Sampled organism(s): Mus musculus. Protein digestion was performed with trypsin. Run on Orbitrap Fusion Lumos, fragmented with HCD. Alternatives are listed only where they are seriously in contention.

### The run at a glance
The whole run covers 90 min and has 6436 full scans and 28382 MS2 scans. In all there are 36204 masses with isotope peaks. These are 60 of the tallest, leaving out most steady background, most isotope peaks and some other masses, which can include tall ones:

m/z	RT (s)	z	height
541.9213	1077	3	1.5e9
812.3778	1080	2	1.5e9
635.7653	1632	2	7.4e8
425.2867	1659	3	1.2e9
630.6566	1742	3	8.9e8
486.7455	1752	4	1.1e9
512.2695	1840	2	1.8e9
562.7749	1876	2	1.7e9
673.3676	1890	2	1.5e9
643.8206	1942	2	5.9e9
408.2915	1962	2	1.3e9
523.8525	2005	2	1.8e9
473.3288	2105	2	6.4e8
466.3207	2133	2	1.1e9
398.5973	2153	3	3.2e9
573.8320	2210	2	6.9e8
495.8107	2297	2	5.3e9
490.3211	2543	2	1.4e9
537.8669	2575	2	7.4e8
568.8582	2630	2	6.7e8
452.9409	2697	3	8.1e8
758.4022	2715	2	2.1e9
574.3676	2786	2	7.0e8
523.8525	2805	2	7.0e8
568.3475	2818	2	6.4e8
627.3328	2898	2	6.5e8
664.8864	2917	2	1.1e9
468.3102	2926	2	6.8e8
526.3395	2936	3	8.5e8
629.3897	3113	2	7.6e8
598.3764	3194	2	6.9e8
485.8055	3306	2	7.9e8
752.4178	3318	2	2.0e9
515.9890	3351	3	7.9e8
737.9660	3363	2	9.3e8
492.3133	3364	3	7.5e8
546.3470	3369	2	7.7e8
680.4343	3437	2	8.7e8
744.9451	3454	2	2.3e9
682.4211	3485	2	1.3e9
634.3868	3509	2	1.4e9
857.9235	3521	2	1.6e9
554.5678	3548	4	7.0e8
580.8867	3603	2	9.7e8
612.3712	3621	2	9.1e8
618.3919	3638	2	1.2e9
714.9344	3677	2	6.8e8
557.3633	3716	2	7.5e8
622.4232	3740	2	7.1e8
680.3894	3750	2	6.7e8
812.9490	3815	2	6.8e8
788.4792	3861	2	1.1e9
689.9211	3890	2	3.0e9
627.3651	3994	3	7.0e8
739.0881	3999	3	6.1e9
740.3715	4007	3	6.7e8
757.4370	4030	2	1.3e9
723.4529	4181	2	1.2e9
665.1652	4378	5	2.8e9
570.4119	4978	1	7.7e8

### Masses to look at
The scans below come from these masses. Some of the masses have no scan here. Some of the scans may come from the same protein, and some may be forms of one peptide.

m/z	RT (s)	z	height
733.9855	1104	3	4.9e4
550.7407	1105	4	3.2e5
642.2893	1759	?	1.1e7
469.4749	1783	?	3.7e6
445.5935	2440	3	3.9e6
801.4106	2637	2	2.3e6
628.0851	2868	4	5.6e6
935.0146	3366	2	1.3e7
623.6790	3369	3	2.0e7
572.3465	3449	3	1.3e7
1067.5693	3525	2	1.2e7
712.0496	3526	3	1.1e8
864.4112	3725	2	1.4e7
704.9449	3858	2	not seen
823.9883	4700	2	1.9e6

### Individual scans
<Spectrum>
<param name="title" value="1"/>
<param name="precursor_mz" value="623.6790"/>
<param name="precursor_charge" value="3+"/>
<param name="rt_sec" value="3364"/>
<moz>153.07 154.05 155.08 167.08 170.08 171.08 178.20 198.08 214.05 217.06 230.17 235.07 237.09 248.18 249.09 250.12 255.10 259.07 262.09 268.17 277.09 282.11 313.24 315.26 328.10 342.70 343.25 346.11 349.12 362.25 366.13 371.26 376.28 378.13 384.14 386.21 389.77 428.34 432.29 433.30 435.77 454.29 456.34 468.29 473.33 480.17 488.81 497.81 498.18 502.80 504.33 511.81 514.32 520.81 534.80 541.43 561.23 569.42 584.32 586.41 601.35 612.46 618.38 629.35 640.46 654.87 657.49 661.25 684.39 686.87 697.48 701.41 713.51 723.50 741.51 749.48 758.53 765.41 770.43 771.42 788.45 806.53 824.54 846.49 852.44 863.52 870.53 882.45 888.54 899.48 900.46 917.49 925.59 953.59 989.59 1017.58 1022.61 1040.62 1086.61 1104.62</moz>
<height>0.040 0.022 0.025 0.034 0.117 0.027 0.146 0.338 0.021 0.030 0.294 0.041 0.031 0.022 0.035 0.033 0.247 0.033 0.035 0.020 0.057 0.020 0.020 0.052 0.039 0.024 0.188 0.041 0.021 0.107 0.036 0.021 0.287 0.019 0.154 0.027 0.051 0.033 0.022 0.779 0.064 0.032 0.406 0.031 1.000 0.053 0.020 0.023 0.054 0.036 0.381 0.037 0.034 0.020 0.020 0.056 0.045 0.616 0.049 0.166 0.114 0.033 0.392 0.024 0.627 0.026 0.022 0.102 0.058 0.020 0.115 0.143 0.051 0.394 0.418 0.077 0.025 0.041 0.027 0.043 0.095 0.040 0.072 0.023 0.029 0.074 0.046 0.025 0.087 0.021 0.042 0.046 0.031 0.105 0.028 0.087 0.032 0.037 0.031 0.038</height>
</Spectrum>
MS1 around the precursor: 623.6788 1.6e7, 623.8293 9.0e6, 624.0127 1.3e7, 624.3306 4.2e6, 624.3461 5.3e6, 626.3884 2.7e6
Assignment: [+229.1629]-LLLATM[+15.9949]ESM[+15.9949]NAGK[+229.1629] (99%)
From: Aldehyde dehydrogenase, cytosolic 1 (Aldh1a7, O35945)
Assigned peaks: 433.30 = y2+, 640.46 = b4+, 569.42 = b3+, 741.51 = b5+, 456.34 = b2+, 723.50 = b5-H2O+, 618.38 = y4+, 504.33 = y3+, 230.17 = tag ion, 376.28 = y1+, 343.25 = b1+, 701.41 = y5-CH4SO+, 601.35 = y4-NH3+, 953.59 = b7-CH4SO+, 788.45 = y6-CH4SO+, 888.54 = b6+, 1017.58 = b7+, 824.54 = b6-CH4SO+, 277.09 = internal-M[+15.9949]E, 541.43 = a3+, 315.26 = a1+, 713.51 = a5+, 870.53 = b6-H2O+, 917.49 = y7-CH4SO+, 765.41 = y5+, 235.07 = internal-SM[+15.9949], 1104.62 = b8+, 1040.62 = b8-CH4SO+, 249.09 = internal-TM[+15.9949], 262.09 = internal-M[+15.9949]N, 259.07 = internal-M[+15.9949]E-H2O, 428.34 = a2+, 612.46 = a4+, 1086.61 = b8-H2O+, 217.06 = internal-SM[+15.9949]-H2O, 852.44 = y6+, 989.59 = a7+, 349.12 = internal-SM[+15.9949]N, 378.13 = internal-TM[+15.9949]E

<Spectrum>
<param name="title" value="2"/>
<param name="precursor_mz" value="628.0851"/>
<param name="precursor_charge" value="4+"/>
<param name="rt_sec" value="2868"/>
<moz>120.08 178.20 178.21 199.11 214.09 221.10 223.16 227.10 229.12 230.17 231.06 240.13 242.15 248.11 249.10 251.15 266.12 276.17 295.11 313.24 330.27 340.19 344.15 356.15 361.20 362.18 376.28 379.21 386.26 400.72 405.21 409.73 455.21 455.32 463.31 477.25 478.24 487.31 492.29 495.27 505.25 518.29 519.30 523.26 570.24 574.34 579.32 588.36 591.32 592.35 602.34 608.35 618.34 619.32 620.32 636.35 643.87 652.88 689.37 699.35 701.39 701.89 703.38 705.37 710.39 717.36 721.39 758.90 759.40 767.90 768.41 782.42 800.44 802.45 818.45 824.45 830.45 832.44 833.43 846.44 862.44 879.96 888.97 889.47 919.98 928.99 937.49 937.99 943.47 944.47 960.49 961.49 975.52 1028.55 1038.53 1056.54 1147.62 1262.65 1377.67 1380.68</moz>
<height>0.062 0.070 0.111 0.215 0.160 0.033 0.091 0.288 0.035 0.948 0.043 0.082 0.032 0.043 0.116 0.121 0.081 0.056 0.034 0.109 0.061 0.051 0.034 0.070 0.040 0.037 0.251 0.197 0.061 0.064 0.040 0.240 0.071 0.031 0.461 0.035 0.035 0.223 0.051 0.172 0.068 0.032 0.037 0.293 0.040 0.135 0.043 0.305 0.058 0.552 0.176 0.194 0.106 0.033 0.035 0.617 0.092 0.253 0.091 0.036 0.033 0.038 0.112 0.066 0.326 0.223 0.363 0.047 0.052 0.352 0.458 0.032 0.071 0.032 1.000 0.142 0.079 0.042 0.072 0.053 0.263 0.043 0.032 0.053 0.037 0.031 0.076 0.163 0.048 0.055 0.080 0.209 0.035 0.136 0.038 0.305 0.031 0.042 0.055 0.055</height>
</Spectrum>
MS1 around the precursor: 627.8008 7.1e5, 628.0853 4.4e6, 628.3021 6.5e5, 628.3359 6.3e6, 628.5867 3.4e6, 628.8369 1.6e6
Assignment: GSIQHLPELDDEK[+229.1629]PEESK[+229.1629] (99%)
From: Fetuin-B (Fetub, Q9QXC1)
Assigned peaks: 818.45 = y5+, 230.17 = tag ion, 636.35 = b6+, 592.35 = y3+, 463.31 = y2+, 768.41 = y9++ 13C, 721.39 = y4+, 767.90 = y9++, 710.39 = y8++, 588.36 = y6++, 523.26 = b5+, 227.10 = internal-PE, 862.44 = b8+, 652.88 = y7++, 376.28 = y1+, 409.73 = y5++, 487.31 = internal-EK[+229.1629], 717.36 = internal-DDEK[+229.1629], 199.11 = internal-PE-CO, 379.21 = internal-IQH, 608.35 = a6+, 602.34 = internal-DEK[+229.1629], 495.27 = a5+, 937.99 = y12++ 13C, 824.45 = y10++, 574.34 = y3-H2O+, 251.15 = internal-HL, 703.38 = y4-H2O+, 618.34 = b6-H2O+, 643.87 = y7-H2O++, 223.16 = y2-H2O++, 240.13 = b3-H2O+, 266.12 = internal-QH, 937.49 = y12++, 800.44 = y5-H2O+, 455.21 = internal-PELD, 356.15 = internal-PEE, 505.25 = b5-H2O+, 400.72 = y5-H2O++, 889.47 = y11++ 13C, 846.44 = b13++, 759.40 = y9-H2O++ 13C, 340.19 = internal-LPE, 492.29 = internal-IQHL, 758.90 = y9-H2O++, 231.06 = internal-DD, 879.96 = y11-H2O++, 361.20 = y4++, 570.24 = internal-PELDD, 701.89 = y8-H2O++ 13C, 975.52 = b9+, 229.12 = internal-LD, 477.25 = internal-HLPE, 344.15 = internal-LDD, 619.32 = b6-NH3+, 701.39 = y8-H2O++, 242.15 = internal-IQ, 888.97 = y11++, 455.32 = internal-K[+229.1629]P

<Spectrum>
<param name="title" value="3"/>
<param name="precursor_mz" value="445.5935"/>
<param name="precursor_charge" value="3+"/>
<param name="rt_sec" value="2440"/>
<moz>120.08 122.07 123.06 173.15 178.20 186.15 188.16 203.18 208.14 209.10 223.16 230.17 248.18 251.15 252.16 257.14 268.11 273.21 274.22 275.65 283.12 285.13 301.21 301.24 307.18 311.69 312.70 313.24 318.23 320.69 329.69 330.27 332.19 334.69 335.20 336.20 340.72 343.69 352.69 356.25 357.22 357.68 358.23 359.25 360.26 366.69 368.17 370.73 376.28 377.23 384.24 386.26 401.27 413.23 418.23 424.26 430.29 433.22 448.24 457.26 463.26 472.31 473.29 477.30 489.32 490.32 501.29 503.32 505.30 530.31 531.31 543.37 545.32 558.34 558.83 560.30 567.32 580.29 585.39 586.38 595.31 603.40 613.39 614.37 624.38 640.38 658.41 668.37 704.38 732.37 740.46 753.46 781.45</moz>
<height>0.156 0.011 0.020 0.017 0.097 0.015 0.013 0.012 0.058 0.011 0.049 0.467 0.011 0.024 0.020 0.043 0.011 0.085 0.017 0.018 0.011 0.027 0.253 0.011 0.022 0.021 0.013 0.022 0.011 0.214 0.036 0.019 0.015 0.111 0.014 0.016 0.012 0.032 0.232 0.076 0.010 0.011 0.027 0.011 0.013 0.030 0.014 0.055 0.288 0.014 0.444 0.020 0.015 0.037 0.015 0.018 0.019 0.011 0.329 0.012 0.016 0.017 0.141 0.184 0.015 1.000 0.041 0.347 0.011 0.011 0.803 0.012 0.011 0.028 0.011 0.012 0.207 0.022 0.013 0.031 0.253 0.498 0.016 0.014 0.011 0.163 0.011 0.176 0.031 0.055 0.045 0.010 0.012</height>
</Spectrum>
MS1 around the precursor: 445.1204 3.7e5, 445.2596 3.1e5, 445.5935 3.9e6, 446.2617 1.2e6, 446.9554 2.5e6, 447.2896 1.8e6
Assignment: [+229.1629]-AM[+15.9949]FHINK[+229.1629] (99%)
From: Fetuin-B (Fetub, Q9QXC1)
Assigned peaks: 490.32 = y2+, 531.31 = b3-CH4SO+, 603.40 = y3+, 230.17 = tag ion, 384.24 = b2-CH4SO+, 448.24 = b2+, 376.28 = y1+, 595.31 = b3+, 301.21 = b1+, 567.32 = a3+, 668.37 = b4-CH4SO+, 120.08 = F immonium, 473.29 = y2-NH3+, 273.21 = a1+, 370.73 = y4++, 732.37 = b4+, 223.16 = internal-HI-CO, 740.46 = y4+, 257.14 = internal-FH-CO, 704.38 = a4+, 586.38 = y3-NH3+, 366.69 = b4++, 285.13 = internal-FH, 251.15 = internal-HI, 424.26 = precursor-CH4SO+++, 472.31 = y2-H2O+, 585.39 = y3-H2O+, 781.45 = b5-CH4SO+, 359.25 = y1-NH3+, 357.68 = b4-H2O++

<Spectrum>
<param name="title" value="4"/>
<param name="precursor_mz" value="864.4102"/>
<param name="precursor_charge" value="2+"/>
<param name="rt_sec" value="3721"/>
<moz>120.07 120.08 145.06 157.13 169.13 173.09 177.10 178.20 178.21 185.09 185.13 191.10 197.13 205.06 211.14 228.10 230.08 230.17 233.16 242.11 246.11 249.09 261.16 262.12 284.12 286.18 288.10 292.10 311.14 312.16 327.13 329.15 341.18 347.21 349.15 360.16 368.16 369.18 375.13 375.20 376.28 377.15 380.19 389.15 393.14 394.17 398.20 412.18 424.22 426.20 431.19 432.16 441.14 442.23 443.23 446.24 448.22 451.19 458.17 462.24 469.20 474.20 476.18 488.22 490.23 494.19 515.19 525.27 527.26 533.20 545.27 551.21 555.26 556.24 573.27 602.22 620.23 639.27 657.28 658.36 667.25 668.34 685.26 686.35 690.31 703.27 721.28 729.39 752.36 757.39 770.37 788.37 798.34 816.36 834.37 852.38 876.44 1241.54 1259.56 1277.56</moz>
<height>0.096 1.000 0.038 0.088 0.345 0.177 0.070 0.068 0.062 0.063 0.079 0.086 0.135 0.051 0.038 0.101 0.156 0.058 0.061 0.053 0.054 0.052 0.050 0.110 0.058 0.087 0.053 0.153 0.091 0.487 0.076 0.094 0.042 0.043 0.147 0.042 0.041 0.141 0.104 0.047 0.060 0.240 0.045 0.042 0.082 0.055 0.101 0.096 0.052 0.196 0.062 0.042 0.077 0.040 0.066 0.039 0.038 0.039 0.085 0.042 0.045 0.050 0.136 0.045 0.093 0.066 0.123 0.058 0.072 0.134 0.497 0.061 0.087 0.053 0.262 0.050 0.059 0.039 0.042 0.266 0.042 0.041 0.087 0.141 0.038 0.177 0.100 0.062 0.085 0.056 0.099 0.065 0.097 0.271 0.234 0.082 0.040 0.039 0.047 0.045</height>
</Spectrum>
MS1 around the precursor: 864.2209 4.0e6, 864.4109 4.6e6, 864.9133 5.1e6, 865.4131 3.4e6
Assignment: SGM[+15.9949]TTGSTLPVDGGFLAT (99%)
From: L-xylulose reductase (Dcxr, Q91X52)
Assigned peaks: 120.08 = F immonium, 312.16 = internal-PVD, 573.27 = internal-PVDGGF, 377.15 = internal-DGGF, 834.37 = b9-H2O+, 426.20 = internal-PVDGG, 173.09 = y2-H2O+, 230.08 = internal-DGG, 292.10 = b3+, 369.18 = internal-PVDG, 476.18 = b5-H2O+, 533.20 = b6-H2O+, 262.12 = internal-GGF, 375.13 = b4-H2O+, 228.10 = b3-CH4SO+, 721.28 = b8-H2O+, 120.07 = y1+, 329.15 = b4-CH4SO+, 286.18 = y3-H2O+, 191.10 = y2+, 393.14 = b4+, 852.38 = b9+, 494.19 = b5+, 788.37 = b9-CH4SO+, 551.21 = b6+, 620.23 = b7-H2O+, 246.11 = internal-TGS, 1259.56 = b14-H2O+, 375.20 = internal-GGFL, 1277.56 = b14+, 876.44 = y9+, 145.06 = b2+

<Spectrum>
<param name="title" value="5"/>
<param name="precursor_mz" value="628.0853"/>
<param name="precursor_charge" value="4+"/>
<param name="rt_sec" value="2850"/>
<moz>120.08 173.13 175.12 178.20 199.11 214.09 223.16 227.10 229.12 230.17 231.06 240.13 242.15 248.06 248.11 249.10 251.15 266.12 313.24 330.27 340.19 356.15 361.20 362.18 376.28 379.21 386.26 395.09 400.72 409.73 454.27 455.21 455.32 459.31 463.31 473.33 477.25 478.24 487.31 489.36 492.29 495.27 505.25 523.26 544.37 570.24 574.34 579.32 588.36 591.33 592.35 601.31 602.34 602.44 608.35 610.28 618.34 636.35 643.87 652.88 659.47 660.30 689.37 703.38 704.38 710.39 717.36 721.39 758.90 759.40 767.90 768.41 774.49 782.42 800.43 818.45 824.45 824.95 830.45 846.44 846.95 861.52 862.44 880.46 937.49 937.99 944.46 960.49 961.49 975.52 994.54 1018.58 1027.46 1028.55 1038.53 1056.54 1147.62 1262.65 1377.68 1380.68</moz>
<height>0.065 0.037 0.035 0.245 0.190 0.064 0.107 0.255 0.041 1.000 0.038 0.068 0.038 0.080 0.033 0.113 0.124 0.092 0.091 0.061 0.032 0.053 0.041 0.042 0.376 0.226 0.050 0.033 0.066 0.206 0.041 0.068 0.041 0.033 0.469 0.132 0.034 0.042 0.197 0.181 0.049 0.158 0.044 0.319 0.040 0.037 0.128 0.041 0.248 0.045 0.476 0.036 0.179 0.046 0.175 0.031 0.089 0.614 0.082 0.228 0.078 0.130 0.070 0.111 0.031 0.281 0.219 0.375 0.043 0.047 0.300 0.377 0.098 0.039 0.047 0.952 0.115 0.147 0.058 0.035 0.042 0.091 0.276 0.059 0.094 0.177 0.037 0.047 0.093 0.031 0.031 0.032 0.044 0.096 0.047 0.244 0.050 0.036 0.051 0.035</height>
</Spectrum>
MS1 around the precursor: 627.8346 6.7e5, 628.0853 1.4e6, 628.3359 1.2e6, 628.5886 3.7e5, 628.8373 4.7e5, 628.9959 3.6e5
Same precursor as scan 2 and at about the same time. Recurring here: that scan's y5+, y5++, y6++, y7++, y8++, y9++, y10++ and y12++.
Assignment: GSIQHLPELDDEK[+229.1629]PEESK[+229.1629] (99%)
From: Fetuin-B (Fetub, Q9QXC1)
Assigned peaks: 230.17 = tag ion, 818.45 = y5+, 636.35 = b6+, 592.35 = y3+, 463.31 = y2+, 768.41 = y9++ 13C, 376.28 = y1+, 721.39 = y4+, 523.26 = b5+, 767.90 = y9++, 710.39 = y8++, 862.44 = b8+, 227.10 = internal-PE, 588.36 = y6++, 652.88 = y7++, 379.21 = internal-IQH, 717.36 = internal-DDEK[+229.1629], 409.73 = y5++, 487.31 = internal-EK[+229.1629], 199.11 = internal-PE-CO, 602.34 = internal-DEK[+229.1629], 937.99 = y12++ 13C, 608.35 = a6+, 495.27 = a5+, 824.95 = y10++ 13C, 574.34 = y3-H2O+, 251.15 = internal-HL, 824.45 = y10++, 703.38 = y4-H2O+, 223.16 = y2-H2O++, 937.49 = y12++, 266.12 = internal-QH, 618.34 = b6-H2O+, 643.87 = y7-H2O++, 455.21 = internal-PELD, 240.13 = b3-H2O+, 400.72 = y5-H2O++, 356.15 = internal-PEE, 492.29 = internal-IQHL, 800.43 = y5-H2O+, 759.40 = y9-H2O++ 13C, 505.25 = b5-H2O+, 758.90 = y9-H2O++, 846.95 = b13++ 13C, 455.32 = internal-K[+229.1629]P, 229.12 = internal-LD, 361.20 = y4++, 231.06 = internal-DD, 242.15 = internal-IQ, 570.24 = internal-PELDD, 846.44 = b13++, 477.25 = internal-HLPE, 459.31 = internal-EK[+229.1629]-CO, 340.19 = internal-LPE, 975.52 = b9+

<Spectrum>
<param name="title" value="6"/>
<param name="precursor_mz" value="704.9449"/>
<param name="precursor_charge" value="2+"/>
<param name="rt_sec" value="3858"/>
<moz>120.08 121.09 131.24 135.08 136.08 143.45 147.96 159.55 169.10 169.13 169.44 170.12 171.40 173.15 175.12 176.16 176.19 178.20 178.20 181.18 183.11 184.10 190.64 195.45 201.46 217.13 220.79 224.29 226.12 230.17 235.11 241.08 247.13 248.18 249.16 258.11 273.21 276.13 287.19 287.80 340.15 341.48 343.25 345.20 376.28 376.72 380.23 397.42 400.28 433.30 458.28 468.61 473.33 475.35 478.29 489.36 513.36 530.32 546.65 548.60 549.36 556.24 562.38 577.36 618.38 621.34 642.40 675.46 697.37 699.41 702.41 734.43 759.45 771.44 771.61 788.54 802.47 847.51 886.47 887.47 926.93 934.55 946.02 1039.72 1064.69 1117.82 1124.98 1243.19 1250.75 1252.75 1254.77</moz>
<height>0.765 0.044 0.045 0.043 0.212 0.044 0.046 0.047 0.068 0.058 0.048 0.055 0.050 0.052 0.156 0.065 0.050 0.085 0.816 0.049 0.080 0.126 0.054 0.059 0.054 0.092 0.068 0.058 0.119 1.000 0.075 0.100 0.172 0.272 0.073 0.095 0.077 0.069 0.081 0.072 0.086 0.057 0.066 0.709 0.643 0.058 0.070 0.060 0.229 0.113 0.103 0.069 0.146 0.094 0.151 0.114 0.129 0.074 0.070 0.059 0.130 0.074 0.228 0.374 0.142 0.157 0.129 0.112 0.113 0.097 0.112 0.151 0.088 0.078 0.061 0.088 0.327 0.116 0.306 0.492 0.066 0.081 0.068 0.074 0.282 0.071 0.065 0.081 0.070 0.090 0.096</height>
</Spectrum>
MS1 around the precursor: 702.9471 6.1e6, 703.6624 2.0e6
Assignment: [+229.1629]-N[+0.9840]LYIISVK[+229.1629] (99%)
From: Large ribosomal subunit protein uL14 (Rpl23, P62830)
Assigned peaks: 230.17 = tag ion, 345.20 = b1+, 376.28 = y1+, 1064.69 = y7+, 562.38 = y3+, 136.08 = Y immonium, 621.34 = b3+, 734.43 = b4+, 847.51 = b5+, 675.46 = y4+, 458.28 = b2+, 475.35 = y2+, 788.54 = y5+, 934.55 = b6+

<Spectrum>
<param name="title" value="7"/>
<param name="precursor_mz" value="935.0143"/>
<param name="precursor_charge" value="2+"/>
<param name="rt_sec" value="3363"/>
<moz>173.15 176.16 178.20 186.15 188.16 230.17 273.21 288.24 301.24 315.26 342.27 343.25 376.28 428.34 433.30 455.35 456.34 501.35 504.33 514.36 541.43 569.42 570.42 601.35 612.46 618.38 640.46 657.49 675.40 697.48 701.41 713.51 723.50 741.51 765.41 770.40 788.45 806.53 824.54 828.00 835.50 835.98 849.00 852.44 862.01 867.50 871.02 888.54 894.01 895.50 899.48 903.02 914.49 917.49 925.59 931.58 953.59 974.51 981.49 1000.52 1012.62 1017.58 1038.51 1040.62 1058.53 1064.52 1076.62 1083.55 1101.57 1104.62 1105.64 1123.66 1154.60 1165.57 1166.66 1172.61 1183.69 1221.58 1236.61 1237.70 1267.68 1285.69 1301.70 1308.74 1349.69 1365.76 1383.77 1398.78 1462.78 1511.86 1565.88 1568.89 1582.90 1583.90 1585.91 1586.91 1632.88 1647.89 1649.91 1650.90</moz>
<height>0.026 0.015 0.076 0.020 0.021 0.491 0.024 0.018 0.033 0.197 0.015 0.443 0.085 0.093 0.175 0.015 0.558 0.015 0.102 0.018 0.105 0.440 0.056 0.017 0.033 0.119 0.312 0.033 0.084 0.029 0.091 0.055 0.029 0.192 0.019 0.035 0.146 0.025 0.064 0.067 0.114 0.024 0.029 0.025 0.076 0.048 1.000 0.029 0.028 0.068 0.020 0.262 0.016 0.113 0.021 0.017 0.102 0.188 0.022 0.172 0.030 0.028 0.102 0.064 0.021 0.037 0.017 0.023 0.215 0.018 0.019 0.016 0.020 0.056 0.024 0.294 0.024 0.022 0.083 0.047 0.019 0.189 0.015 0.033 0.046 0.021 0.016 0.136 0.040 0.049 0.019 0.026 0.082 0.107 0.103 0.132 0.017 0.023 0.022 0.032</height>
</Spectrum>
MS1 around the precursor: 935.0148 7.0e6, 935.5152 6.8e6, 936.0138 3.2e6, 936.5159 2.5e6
The same neutral mass as scan 1, in a different charge state and at about the same time. The peaks in common include scan 1's b7+, b8+, y1+, y2+, y3+, y4+, y5+ and y6+.
Assignment: [+229.1629]-LLLATM[+15.9949]ESM[+15.9949]NAGK[+229.1629] (99%)
From: Aldehyde dehydrogenase, cytosolic 1 (Aldh1a7, O35945)
Assigned peaks: 456.34 = b2+, 230.17 = tag ion, 343.25 = b1+, 569.42 = b3+, 640.46 = b4+, 903.02 = precursor-CH4SO++, 315.26 = a1+, 741.51 = b5+, 433.30 = y2+, 788.45 = y6-CH4SO+, 618.38 = y4+, 917.49 = y7-CH4SO+, 541.43 = a3+, 953.59 = b7-CH4SO+, 504.33 = y3+, 428.34 = a2+, 701.41 = y5-CH4SO+, 376.28 = y1+, 1236.61 = y10-CH4SO+, 1040.62 = b8-CH4SO+, 824.54 = b6-CH4SO+, 1165.57 = y9-CH4SO+, 713.51 = a5+, 1349.69 = y11-CH4SO+, 1462.78 = y12-CH4SO+, 1064.52 = y8-CH4SO+, 612.46 = a4+, 888.54 = b6+, 723.50 = b5-H2O+, 1017.58 = b7+, 852.44 = y6+, 981.49 = y7+, 765.41 = y5+, 1104.62 = b8+, 1076.62 = a8+, 601.35 = y4-NH3+, 1301.70 = b10-CH4SO+

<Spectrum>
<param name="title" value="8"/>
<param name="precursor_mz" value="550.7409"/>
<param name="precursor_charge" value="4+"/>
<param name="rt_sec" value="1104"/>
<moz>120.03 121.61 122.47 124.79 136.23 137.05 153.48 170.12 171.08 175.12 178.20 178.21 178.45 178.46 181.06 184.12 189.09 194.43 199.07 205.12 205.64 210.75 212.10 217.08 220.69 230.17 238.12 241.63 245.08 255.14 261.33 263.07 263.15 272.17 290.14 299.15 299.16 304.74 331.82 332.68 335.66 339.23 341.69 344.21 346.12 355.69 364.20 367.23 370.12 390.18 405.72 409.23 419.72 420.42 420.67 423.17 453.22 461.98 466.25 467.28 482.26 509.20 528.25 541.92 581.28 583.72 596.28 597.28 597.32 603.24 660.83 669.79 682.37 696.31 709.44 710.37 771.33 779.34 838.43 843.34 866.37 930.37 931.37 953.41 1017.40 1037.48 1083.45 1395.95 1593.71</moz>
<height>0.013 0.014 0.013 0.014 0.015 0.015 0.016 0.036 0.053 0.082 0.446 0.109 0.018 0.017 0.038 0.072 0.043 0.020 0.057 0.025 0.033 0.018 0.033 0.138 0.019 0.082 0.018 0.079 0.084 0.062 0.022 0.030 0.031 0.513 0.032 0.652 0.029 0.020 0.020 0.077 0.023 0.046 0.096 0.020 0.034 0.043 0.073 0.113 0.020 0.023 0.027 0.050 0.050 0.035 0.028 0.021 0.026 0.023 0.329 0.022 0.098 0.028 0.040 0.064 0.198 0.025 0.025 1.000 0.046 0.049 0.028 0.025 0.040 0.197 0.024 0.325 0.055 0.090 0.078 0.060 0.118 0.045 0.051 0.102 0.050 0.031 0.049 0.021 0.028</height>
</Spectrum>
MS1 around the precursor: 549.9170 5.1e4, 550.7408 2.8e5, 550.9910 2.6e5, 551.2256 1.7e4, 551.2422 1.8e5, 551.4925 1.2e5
Assignment: [+229.1629]-HDDLQTDESSM[+15.9949]DDGHPR (99%)
From: Ran-binding protein 10 (Ranbp10, Q6VN19)
Assigned peaks: 597.28 = b3+, 299.15 = b3++, 272.17 = y2+, 466.25 = y4+, 710.37 = b4+, 581.28 = y5+, 696.31 = y6+, 217.08 = internal-TD, 866.37 = y8-CH4SO+, 367.23 = b1+, 953.41 = y9-CH4SO+, 482.26 = b2+, 779.34 = y7-CH4SO+, 245.08 = internal-DE, 230.17 = tag ion, 175.12 = y1+, 241.63 = b2++, 838.43 = b5+, 184.12 = b1++, 255.14 = y2-NH3+, 843.34 = y7+, 199.07 = internal-TD-H2O, 931.37 = y8+ 13C, 419.72 = b5++, 1017.40 = y9+, 409.23 = y3+, 339.23 = a1+, 930.37 = y8+, 355.69 = b4++, 189.09 = internal-TD-CO, 682.37 = a4+, 346.12 = internal-TDE, 290.14 = b3-H2O++, 1037.48 = b7-NH3+, 263.07 = internal-M[+15.9949]D, 509.20 = y9++, 205.12 = y3++

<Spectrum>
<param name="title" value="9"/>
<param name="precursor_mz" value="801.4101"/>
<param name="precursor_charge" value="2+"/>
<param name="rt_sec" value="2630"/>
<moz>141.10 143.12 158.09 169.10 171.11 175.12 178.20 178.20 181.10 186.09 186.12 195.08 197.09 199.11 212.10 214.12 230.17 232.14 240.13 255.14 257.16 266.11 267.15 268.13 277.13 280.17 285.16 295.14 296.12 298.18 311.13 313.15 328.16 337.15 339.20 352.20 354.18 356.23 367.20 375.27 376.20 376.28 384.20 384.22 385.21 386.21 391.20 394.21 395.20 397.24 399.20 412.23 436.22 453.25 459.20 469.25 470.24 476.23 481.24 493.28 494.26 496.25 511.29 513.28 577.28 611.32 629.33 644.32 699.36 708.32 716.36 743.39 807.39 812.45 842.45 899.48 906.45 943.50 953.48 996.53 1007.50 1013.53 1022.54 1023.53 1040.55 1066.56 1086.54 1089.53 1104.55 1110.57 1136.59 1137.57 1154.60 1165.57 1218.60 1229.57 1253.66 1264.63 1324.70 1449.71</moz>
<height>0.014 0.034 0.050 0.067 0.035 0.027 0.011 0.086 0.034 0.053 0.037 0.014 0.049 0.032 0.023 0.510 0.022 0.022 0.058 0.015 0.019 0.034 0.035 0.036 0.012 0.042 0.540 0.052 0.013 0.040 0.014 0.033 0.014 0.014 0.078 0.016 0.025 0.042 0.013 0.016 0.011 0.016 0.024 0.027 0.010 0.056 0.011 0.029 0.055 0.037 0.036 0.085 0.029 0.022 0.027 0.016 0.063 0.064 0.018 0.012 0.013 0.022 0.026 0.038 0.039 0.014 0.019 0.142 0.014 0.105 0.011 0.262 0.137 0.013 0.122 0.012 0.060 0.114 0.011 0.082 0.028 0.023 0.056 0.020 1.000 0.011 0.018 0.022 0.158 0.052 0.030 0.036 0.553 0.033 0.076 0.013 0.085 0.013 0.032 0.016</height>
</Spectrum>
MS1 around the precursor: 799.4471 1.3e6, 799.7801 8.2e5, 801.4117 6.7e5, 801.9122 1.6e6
Assignment: VNAVNPTVVMTPM[+15.9949]GR (95%)
From: L-xylulose reductase (Dcxr, Q91X52)
Assigned peaks: 1040.55 = y10-CH4SO+, 1154.60 = y11-CH4SO+, 285.16 = b3+, 214.12 = b2+, 743.39 = y7-CH4SO+, 1104.55 = y10+, 644.32 = y6-CH4SO+, 807.39 = y7+, 842.45 = y8-CH4SO+, 943.50 = y9-CH4SO+, 708.32 = y6+, 412.23 = y4-CH4SO+, 1253.66 = y12-CH4SO+, 1218.60 = y11+, 476.23 = y4+, 906.45 = y8+, 295.14 = internal-NPT-H2O, 158.09 = y1-NH3+, 197.09 = b2-NH3+, 356.23 = a4+, 280.17 = internal-PTV-H2O, 298.18 = internal-PTV, 577.28 = y5+, 513.28 = y5-CH4SO+, 186.12 = a2+, 397.24 = internal-PTVV, 399.20 = internal-NAVN, 268.13 = b3-NH3+, 267.15 = b3-H2O+, 313.15 = internal-NPT, 1324.70 = y13-CH4SO+, 1007.50 = y9+, 175.12 = y1+, 459.20 = y4-NH3+, 384.22 = b4+, 232.14 = y2+, 629.33 = internal-PTVVMT, 257.16 = a3+, 481.24 = b5-NH3+, 1086.54 = y10-H2O+, 367.20 = b4-NH3+

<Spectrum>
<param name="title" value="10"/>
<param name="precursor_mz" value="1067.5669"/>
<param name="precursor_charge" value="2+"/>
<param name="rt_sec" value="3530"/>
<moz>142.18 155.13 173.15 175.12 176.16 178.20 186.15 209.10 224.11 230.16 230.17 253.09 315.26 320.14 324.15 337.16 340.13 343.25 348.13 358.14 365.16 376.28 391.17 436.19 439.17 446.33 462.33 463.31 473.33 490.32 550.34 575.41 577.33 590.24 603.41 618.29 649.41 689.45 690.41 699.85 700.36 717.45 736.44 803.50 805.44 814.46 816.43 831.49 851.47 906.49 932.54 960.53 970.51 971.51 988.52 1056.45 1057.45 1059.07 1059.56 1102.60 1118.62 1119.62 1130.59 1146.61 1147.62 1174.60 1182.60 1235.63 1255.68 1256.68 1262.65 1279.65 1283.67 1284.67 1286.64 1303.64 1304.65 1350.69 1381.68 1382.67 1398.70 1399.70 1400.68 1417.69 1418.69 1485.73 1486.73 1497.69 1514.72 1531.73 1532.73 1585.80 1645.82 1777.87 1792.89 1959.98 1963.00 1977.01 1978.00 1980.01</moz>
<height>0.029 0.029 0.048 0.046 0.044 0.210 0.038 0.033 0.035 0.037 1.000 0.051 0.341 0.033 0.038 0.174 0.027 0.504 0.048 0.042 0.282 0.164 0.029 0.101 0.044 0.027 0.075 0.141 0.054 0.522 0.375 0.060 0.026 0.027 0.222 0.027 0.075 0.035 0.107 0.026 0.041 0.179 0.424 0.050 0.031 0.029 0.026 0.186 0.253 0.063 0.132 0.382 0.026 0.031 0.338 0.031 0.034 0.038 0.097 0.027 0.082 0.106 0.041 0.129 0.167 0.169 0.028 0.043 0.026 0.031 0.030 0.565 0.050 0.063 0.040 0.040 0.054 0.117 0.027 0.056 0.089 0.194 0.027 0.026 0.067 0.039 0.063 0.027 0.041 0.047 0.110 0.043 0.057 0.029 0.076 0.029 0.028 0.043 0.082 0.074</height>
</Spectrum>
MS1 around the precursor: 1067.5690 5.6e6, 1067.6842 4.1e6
Assignment: [+229.1629]-IFINNEWHDSVSSK[+229.1629] (99%)
From: Aldehyde dehydrogenase, cytosolic 1 (Aldh1a7, O35945)
Assigned peaks: 230.17 = tag ion, 490.32 = b2+, 343.25 = b1+, 736.44 = y5+, 960.53 = b6+, 550.34 = y3+, 315.26 = a1+, 988.52 = y7+, 851.47 = y6+, 603.41 = b3+, 831.49 = b5+, 717.45 = b4+, 1174.60 = y8+, 1147.62 = b7+ 13C, 376.28 = y1+, 463.31 = y2+, 932.54 = a6+, 1146.61 = b7+, 1119.62 = a7+ 13C, 1398.70 = b9+, 1118.62 = a7+, 462.33 = a2+, 649.41 = y4+, 1486.73 = b10+ 13C, 1284.67 = b8+ 13C, 575.41 = a3+, 1304.65 = y9+ 13C, 253.09 = internal-HD, 1283.67 = b8+, 803.50 = a5+, 1531.73 = y11+, 439.17 = internal-WHD, 358.14 = internal-NNE, 1514.72 = y11-NH3+, 700.36 = b9++ 13C, 1303.64 = y9+, 1485.73 = b10+, 324.15 = internal-WH, 1059.07 = precursor-NH3++, 689.45 = a4+, 971.51 = y7-H2O+ 13C, 1256.68 = a8+ 13C, 814.46 = b5-NH3+, 1381.68 = b9-NH3+, 340.13 = internal-HDS, 699.85 = b9++, 970.51 = y7-H2O+, 1417.69 = y10+, 1255.68 = a8+

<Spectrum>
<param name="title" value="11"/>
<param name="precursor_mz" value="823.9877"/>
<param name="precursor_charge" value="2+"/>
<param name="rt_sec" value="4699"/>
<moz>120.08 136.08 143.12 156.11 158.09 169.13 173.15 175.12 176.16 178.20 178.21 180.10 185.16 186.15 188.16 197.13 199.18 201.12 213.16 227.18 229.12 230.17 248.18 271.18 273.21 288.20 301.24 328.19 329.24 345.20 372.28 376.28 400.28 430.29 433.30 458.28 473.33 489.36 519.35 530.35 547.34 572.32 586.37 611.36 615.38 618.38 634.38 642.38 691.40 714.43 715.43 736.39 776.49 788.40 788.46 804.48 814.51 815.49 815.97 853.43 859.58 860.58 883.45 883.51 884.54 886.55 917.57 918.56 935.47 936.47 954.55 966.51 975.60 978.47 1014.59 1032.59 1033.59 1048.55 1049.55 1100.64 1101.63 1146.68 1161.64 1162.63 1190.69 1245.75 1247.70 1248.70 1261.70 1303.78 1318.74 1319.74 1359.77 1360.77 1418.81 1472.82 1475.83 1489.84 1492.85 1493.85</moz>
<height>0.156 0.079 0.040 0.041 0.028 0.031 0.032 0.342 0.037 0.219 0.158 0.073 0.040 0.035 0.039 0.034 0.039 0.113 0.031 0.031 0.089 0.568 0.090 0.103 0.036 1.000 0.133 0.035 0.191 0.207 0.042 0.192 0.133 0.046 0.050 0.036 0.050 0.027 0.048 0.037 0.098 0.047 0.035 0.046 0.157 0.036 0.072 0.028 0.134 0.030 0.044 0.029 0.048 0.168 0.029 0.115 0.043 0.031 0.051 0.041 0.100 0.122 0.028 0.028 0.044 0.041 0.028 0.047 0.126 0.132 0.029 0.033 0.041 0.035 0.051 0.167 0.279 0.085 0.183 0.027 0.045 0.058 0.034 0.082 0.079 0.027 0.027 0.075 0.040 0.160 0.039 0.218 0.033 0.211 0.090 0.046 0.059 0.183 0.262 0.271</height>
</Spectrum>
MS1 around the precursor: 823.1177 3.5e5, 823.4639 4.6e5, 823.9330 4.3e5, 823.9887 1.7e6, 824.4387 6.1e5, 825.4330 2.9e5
Assignment: [+229.1629]-VAFSGILDIVDIR (99%)
From: Peroxisomal succinyl-coenzyme A thioesterase (Acot4, Q8BWN8)
Assigned peaks: 288.20 = y2+, 230.17 = tag ion, 175.12 = y1+, 329.24 = b1+, 1032.59 = b8+, 615.38 = y5+, 120.08 = F immonium, 691.40 = b5+, 301.24 = a1+, 400.28 = b2+, 804.48 = b6+, 271.18 = y2-NH3+, 547.34 = b3+, 634.38 = b4+, 1014.59 = b8-H2O+, 776.49 = a6+, 519.35 = a3+, 372.28 = a2+, 1318.74 = y12+, 328.19 = internal-DIV, 1359.77 = b11+, 158.09 = y1-NH3+, 917.57 = b7+, 1100.64 = y10+, 1247.70 = y11+

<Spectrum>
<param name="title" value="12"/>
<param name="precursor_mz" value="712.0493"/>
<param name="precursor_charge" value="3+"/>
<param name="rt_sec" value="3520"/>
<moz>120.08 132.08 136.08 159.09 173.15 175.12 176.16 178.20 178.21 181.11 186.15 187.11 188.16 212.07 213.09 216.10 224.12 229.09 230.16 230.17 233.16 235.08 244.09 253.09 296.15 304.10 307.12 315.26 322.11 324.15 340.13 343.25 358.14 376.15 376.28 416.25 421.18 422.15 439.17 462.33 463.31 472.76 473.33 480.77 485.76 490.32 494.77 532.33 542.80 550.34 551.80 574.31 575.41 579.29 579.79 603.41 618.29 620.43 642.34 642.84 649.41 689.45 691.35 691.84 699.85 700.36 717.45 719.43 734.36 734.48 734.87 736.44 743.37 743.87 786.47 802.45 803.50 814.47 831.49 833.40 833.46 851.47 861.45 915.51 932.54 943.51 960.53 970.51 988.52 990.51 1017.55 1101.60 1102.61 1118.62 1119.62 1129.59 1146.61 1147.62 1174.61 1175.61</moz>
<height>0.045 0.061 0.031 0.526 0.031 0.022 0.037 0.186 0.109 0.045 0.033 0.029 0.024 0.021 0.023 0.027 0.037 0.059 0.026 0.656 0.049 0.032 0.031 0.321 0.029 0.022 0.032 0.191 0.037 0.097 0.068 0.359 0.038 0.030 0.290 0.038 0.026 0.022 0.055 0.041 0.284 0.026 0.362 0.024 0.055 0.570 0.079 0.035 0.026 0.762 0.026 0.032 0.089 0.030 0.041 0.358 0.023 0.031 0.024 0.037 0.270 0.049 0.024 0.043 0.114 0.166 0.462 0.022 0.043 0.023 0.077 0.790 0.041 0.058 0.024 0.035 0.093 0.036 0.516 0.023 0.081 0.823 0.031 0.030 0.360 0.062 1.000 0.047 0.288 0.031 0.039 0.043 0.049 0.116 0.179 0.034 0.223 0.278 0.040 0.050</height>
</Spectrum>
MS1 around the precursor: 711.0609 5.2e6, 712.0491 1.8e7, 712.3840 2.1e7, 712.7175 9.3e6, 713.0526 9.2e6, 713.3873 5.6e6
Same neutral mass as scan 10, in a different charge state and at about the same time. Shared peaks include scan 10's y1+, y2+, y3+, y4+, y5+, y6+, y7+ and y8+.
Assignment: [+229.1629]-IFINNEWHDSVSSK[+229.1629] (99%)
From: Aldehyde dehydrogenase, cytosolic 1 (Aldh1a7, O35945)
Assigned peaks: 960.53 = b6+, 851.47 = y6+, 736.44 = y5+, 550.34 = y3+, 230.17 = tag ion, 490.32 = b2+, 159.09 = W immonium, 831.49 = b5+, 717.45 = b4+, 932.54 = a6+, 343.25 = b1+, 603.41 = b3+, 253.09 = internal-HD, 376.28 = y1+, 988.52 = y7+, 463.31 = y2+, 1147.62 = b7+ 13C, 649.41 = y4+, 1146.61 = b7+, 315.26 = a1+, 700.36 = b9++ 13C, 1118.62 = a7+, 699.85 = b9++, 324.15 = internal-WH, 803.50 = a5+, 575.41 = a3+, 833.46 = y6-H2O+, 494.77 = y7++, 734.87 = b10-H2O++ 13C, 340.13 = internal-HDS, 943.51 = b6-NH3+, 229.09 = internal-NN, 743.87 = b10++ 13C, 439.17 = internal-WHD, 485.76 = y7-H2O++, 1175.61 = y8+ 13C, 689.45 = a4+, 970.51 = y7-H2O+, 120.08 = F immonium, 734.36 = b10-H2O++, 462.33 = a2+, 579.79 = y8-NH3++ 13C, 743.37 = b10++, 1174.61 = y8+, 358.14 = internal-NNE, 642.84 = b8++ 13C, 322.11 = internal-HDS-H2O, 814.47 = b5-NH3+, 532.33 = y3-H2O+, 1129.59 = b7-NH3+, 244.09 = internal-NE, 579.29 = y8-NH3++, 187.11 = internal-SV, 296.15 = internal-WH-CO, 216.10 = internal-NE-CO, 642.34 = b8++, 691.35 = b9-NH3++

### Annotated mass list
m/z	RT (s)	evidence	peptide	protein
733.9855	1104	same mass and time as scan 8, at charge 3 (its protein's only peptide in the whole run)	[+229.1629]-HDDLQTDESSM[+15.9949]DDGHPR	Ranbp10 (rests on one peptide)
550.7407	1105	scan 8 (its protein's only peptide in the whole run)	[+229.1629]-HDDLQTDESSM[+15.9949]DDGHPR	Ranbp10 (rests on one peptide)
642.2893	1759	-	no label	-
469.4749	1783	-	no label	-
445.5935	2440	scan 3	[+229.1629]-AM[+15.9949]FHINK[+229.1629]	Fetub
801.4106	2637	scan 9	VNAVNPTVVMTPM[+15.9949]GR	Dcxr
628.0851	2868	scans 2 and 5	GSIQHLPELDDEK[+229.1629]PEESK[+229.1629]	Fetub
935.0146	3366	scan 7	[+229.1629]-LLLATM[+15.9949]ESM[+15.9949]NAGK[+229.1629]	Aldh1a7
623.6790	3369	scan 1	[+229.1629]-LLLATM[+15.9949]ESM[+15.9949]NAGK[+229.1629]	Aldh1a7
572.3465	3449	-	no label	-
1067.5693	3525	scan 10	[+229.1629]-IFINNEWHDSVSSK[+229.1629]	Aldh1a7
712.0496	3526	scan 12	[+229.1629]-IFINNEWHDSVSSK[+229.1629]	Aldh1a7
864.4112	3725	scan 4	SGM[+15.9949]TTGSTLPVDGGFLAT	Dcxr
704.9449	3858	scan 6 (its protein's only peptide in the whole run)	[+229.1629]-N[+0.9840]LYIISVK[+229.1629]	Rpl23 (rests on one peptide)
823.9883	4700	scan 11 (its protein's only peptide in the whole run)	[+229.1629]-VAFSGILDIVDIR	Acot4 (rests on one peptide)

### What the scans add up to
- Scans 1, 7, 10 and 12: 2 peptides of Aldehyde dehydrogenase, cytosolic 1 (Aldh1a7, O35945). These scans cover residues 23-36 and 101-113 of its 501 residues.
- Scans 2, 3 and 5: 2 peptides of Fetuin-B (Fetub, Q9QXC1). These scans cover residues 122-128 and 305-322 of its 388 residues.
- Scans 4 and 9: 2 peptides of L-xylulose reductase (Dcxr, Q91X52). These scans cover residues 174-188 and 227-244 of its 244 residues.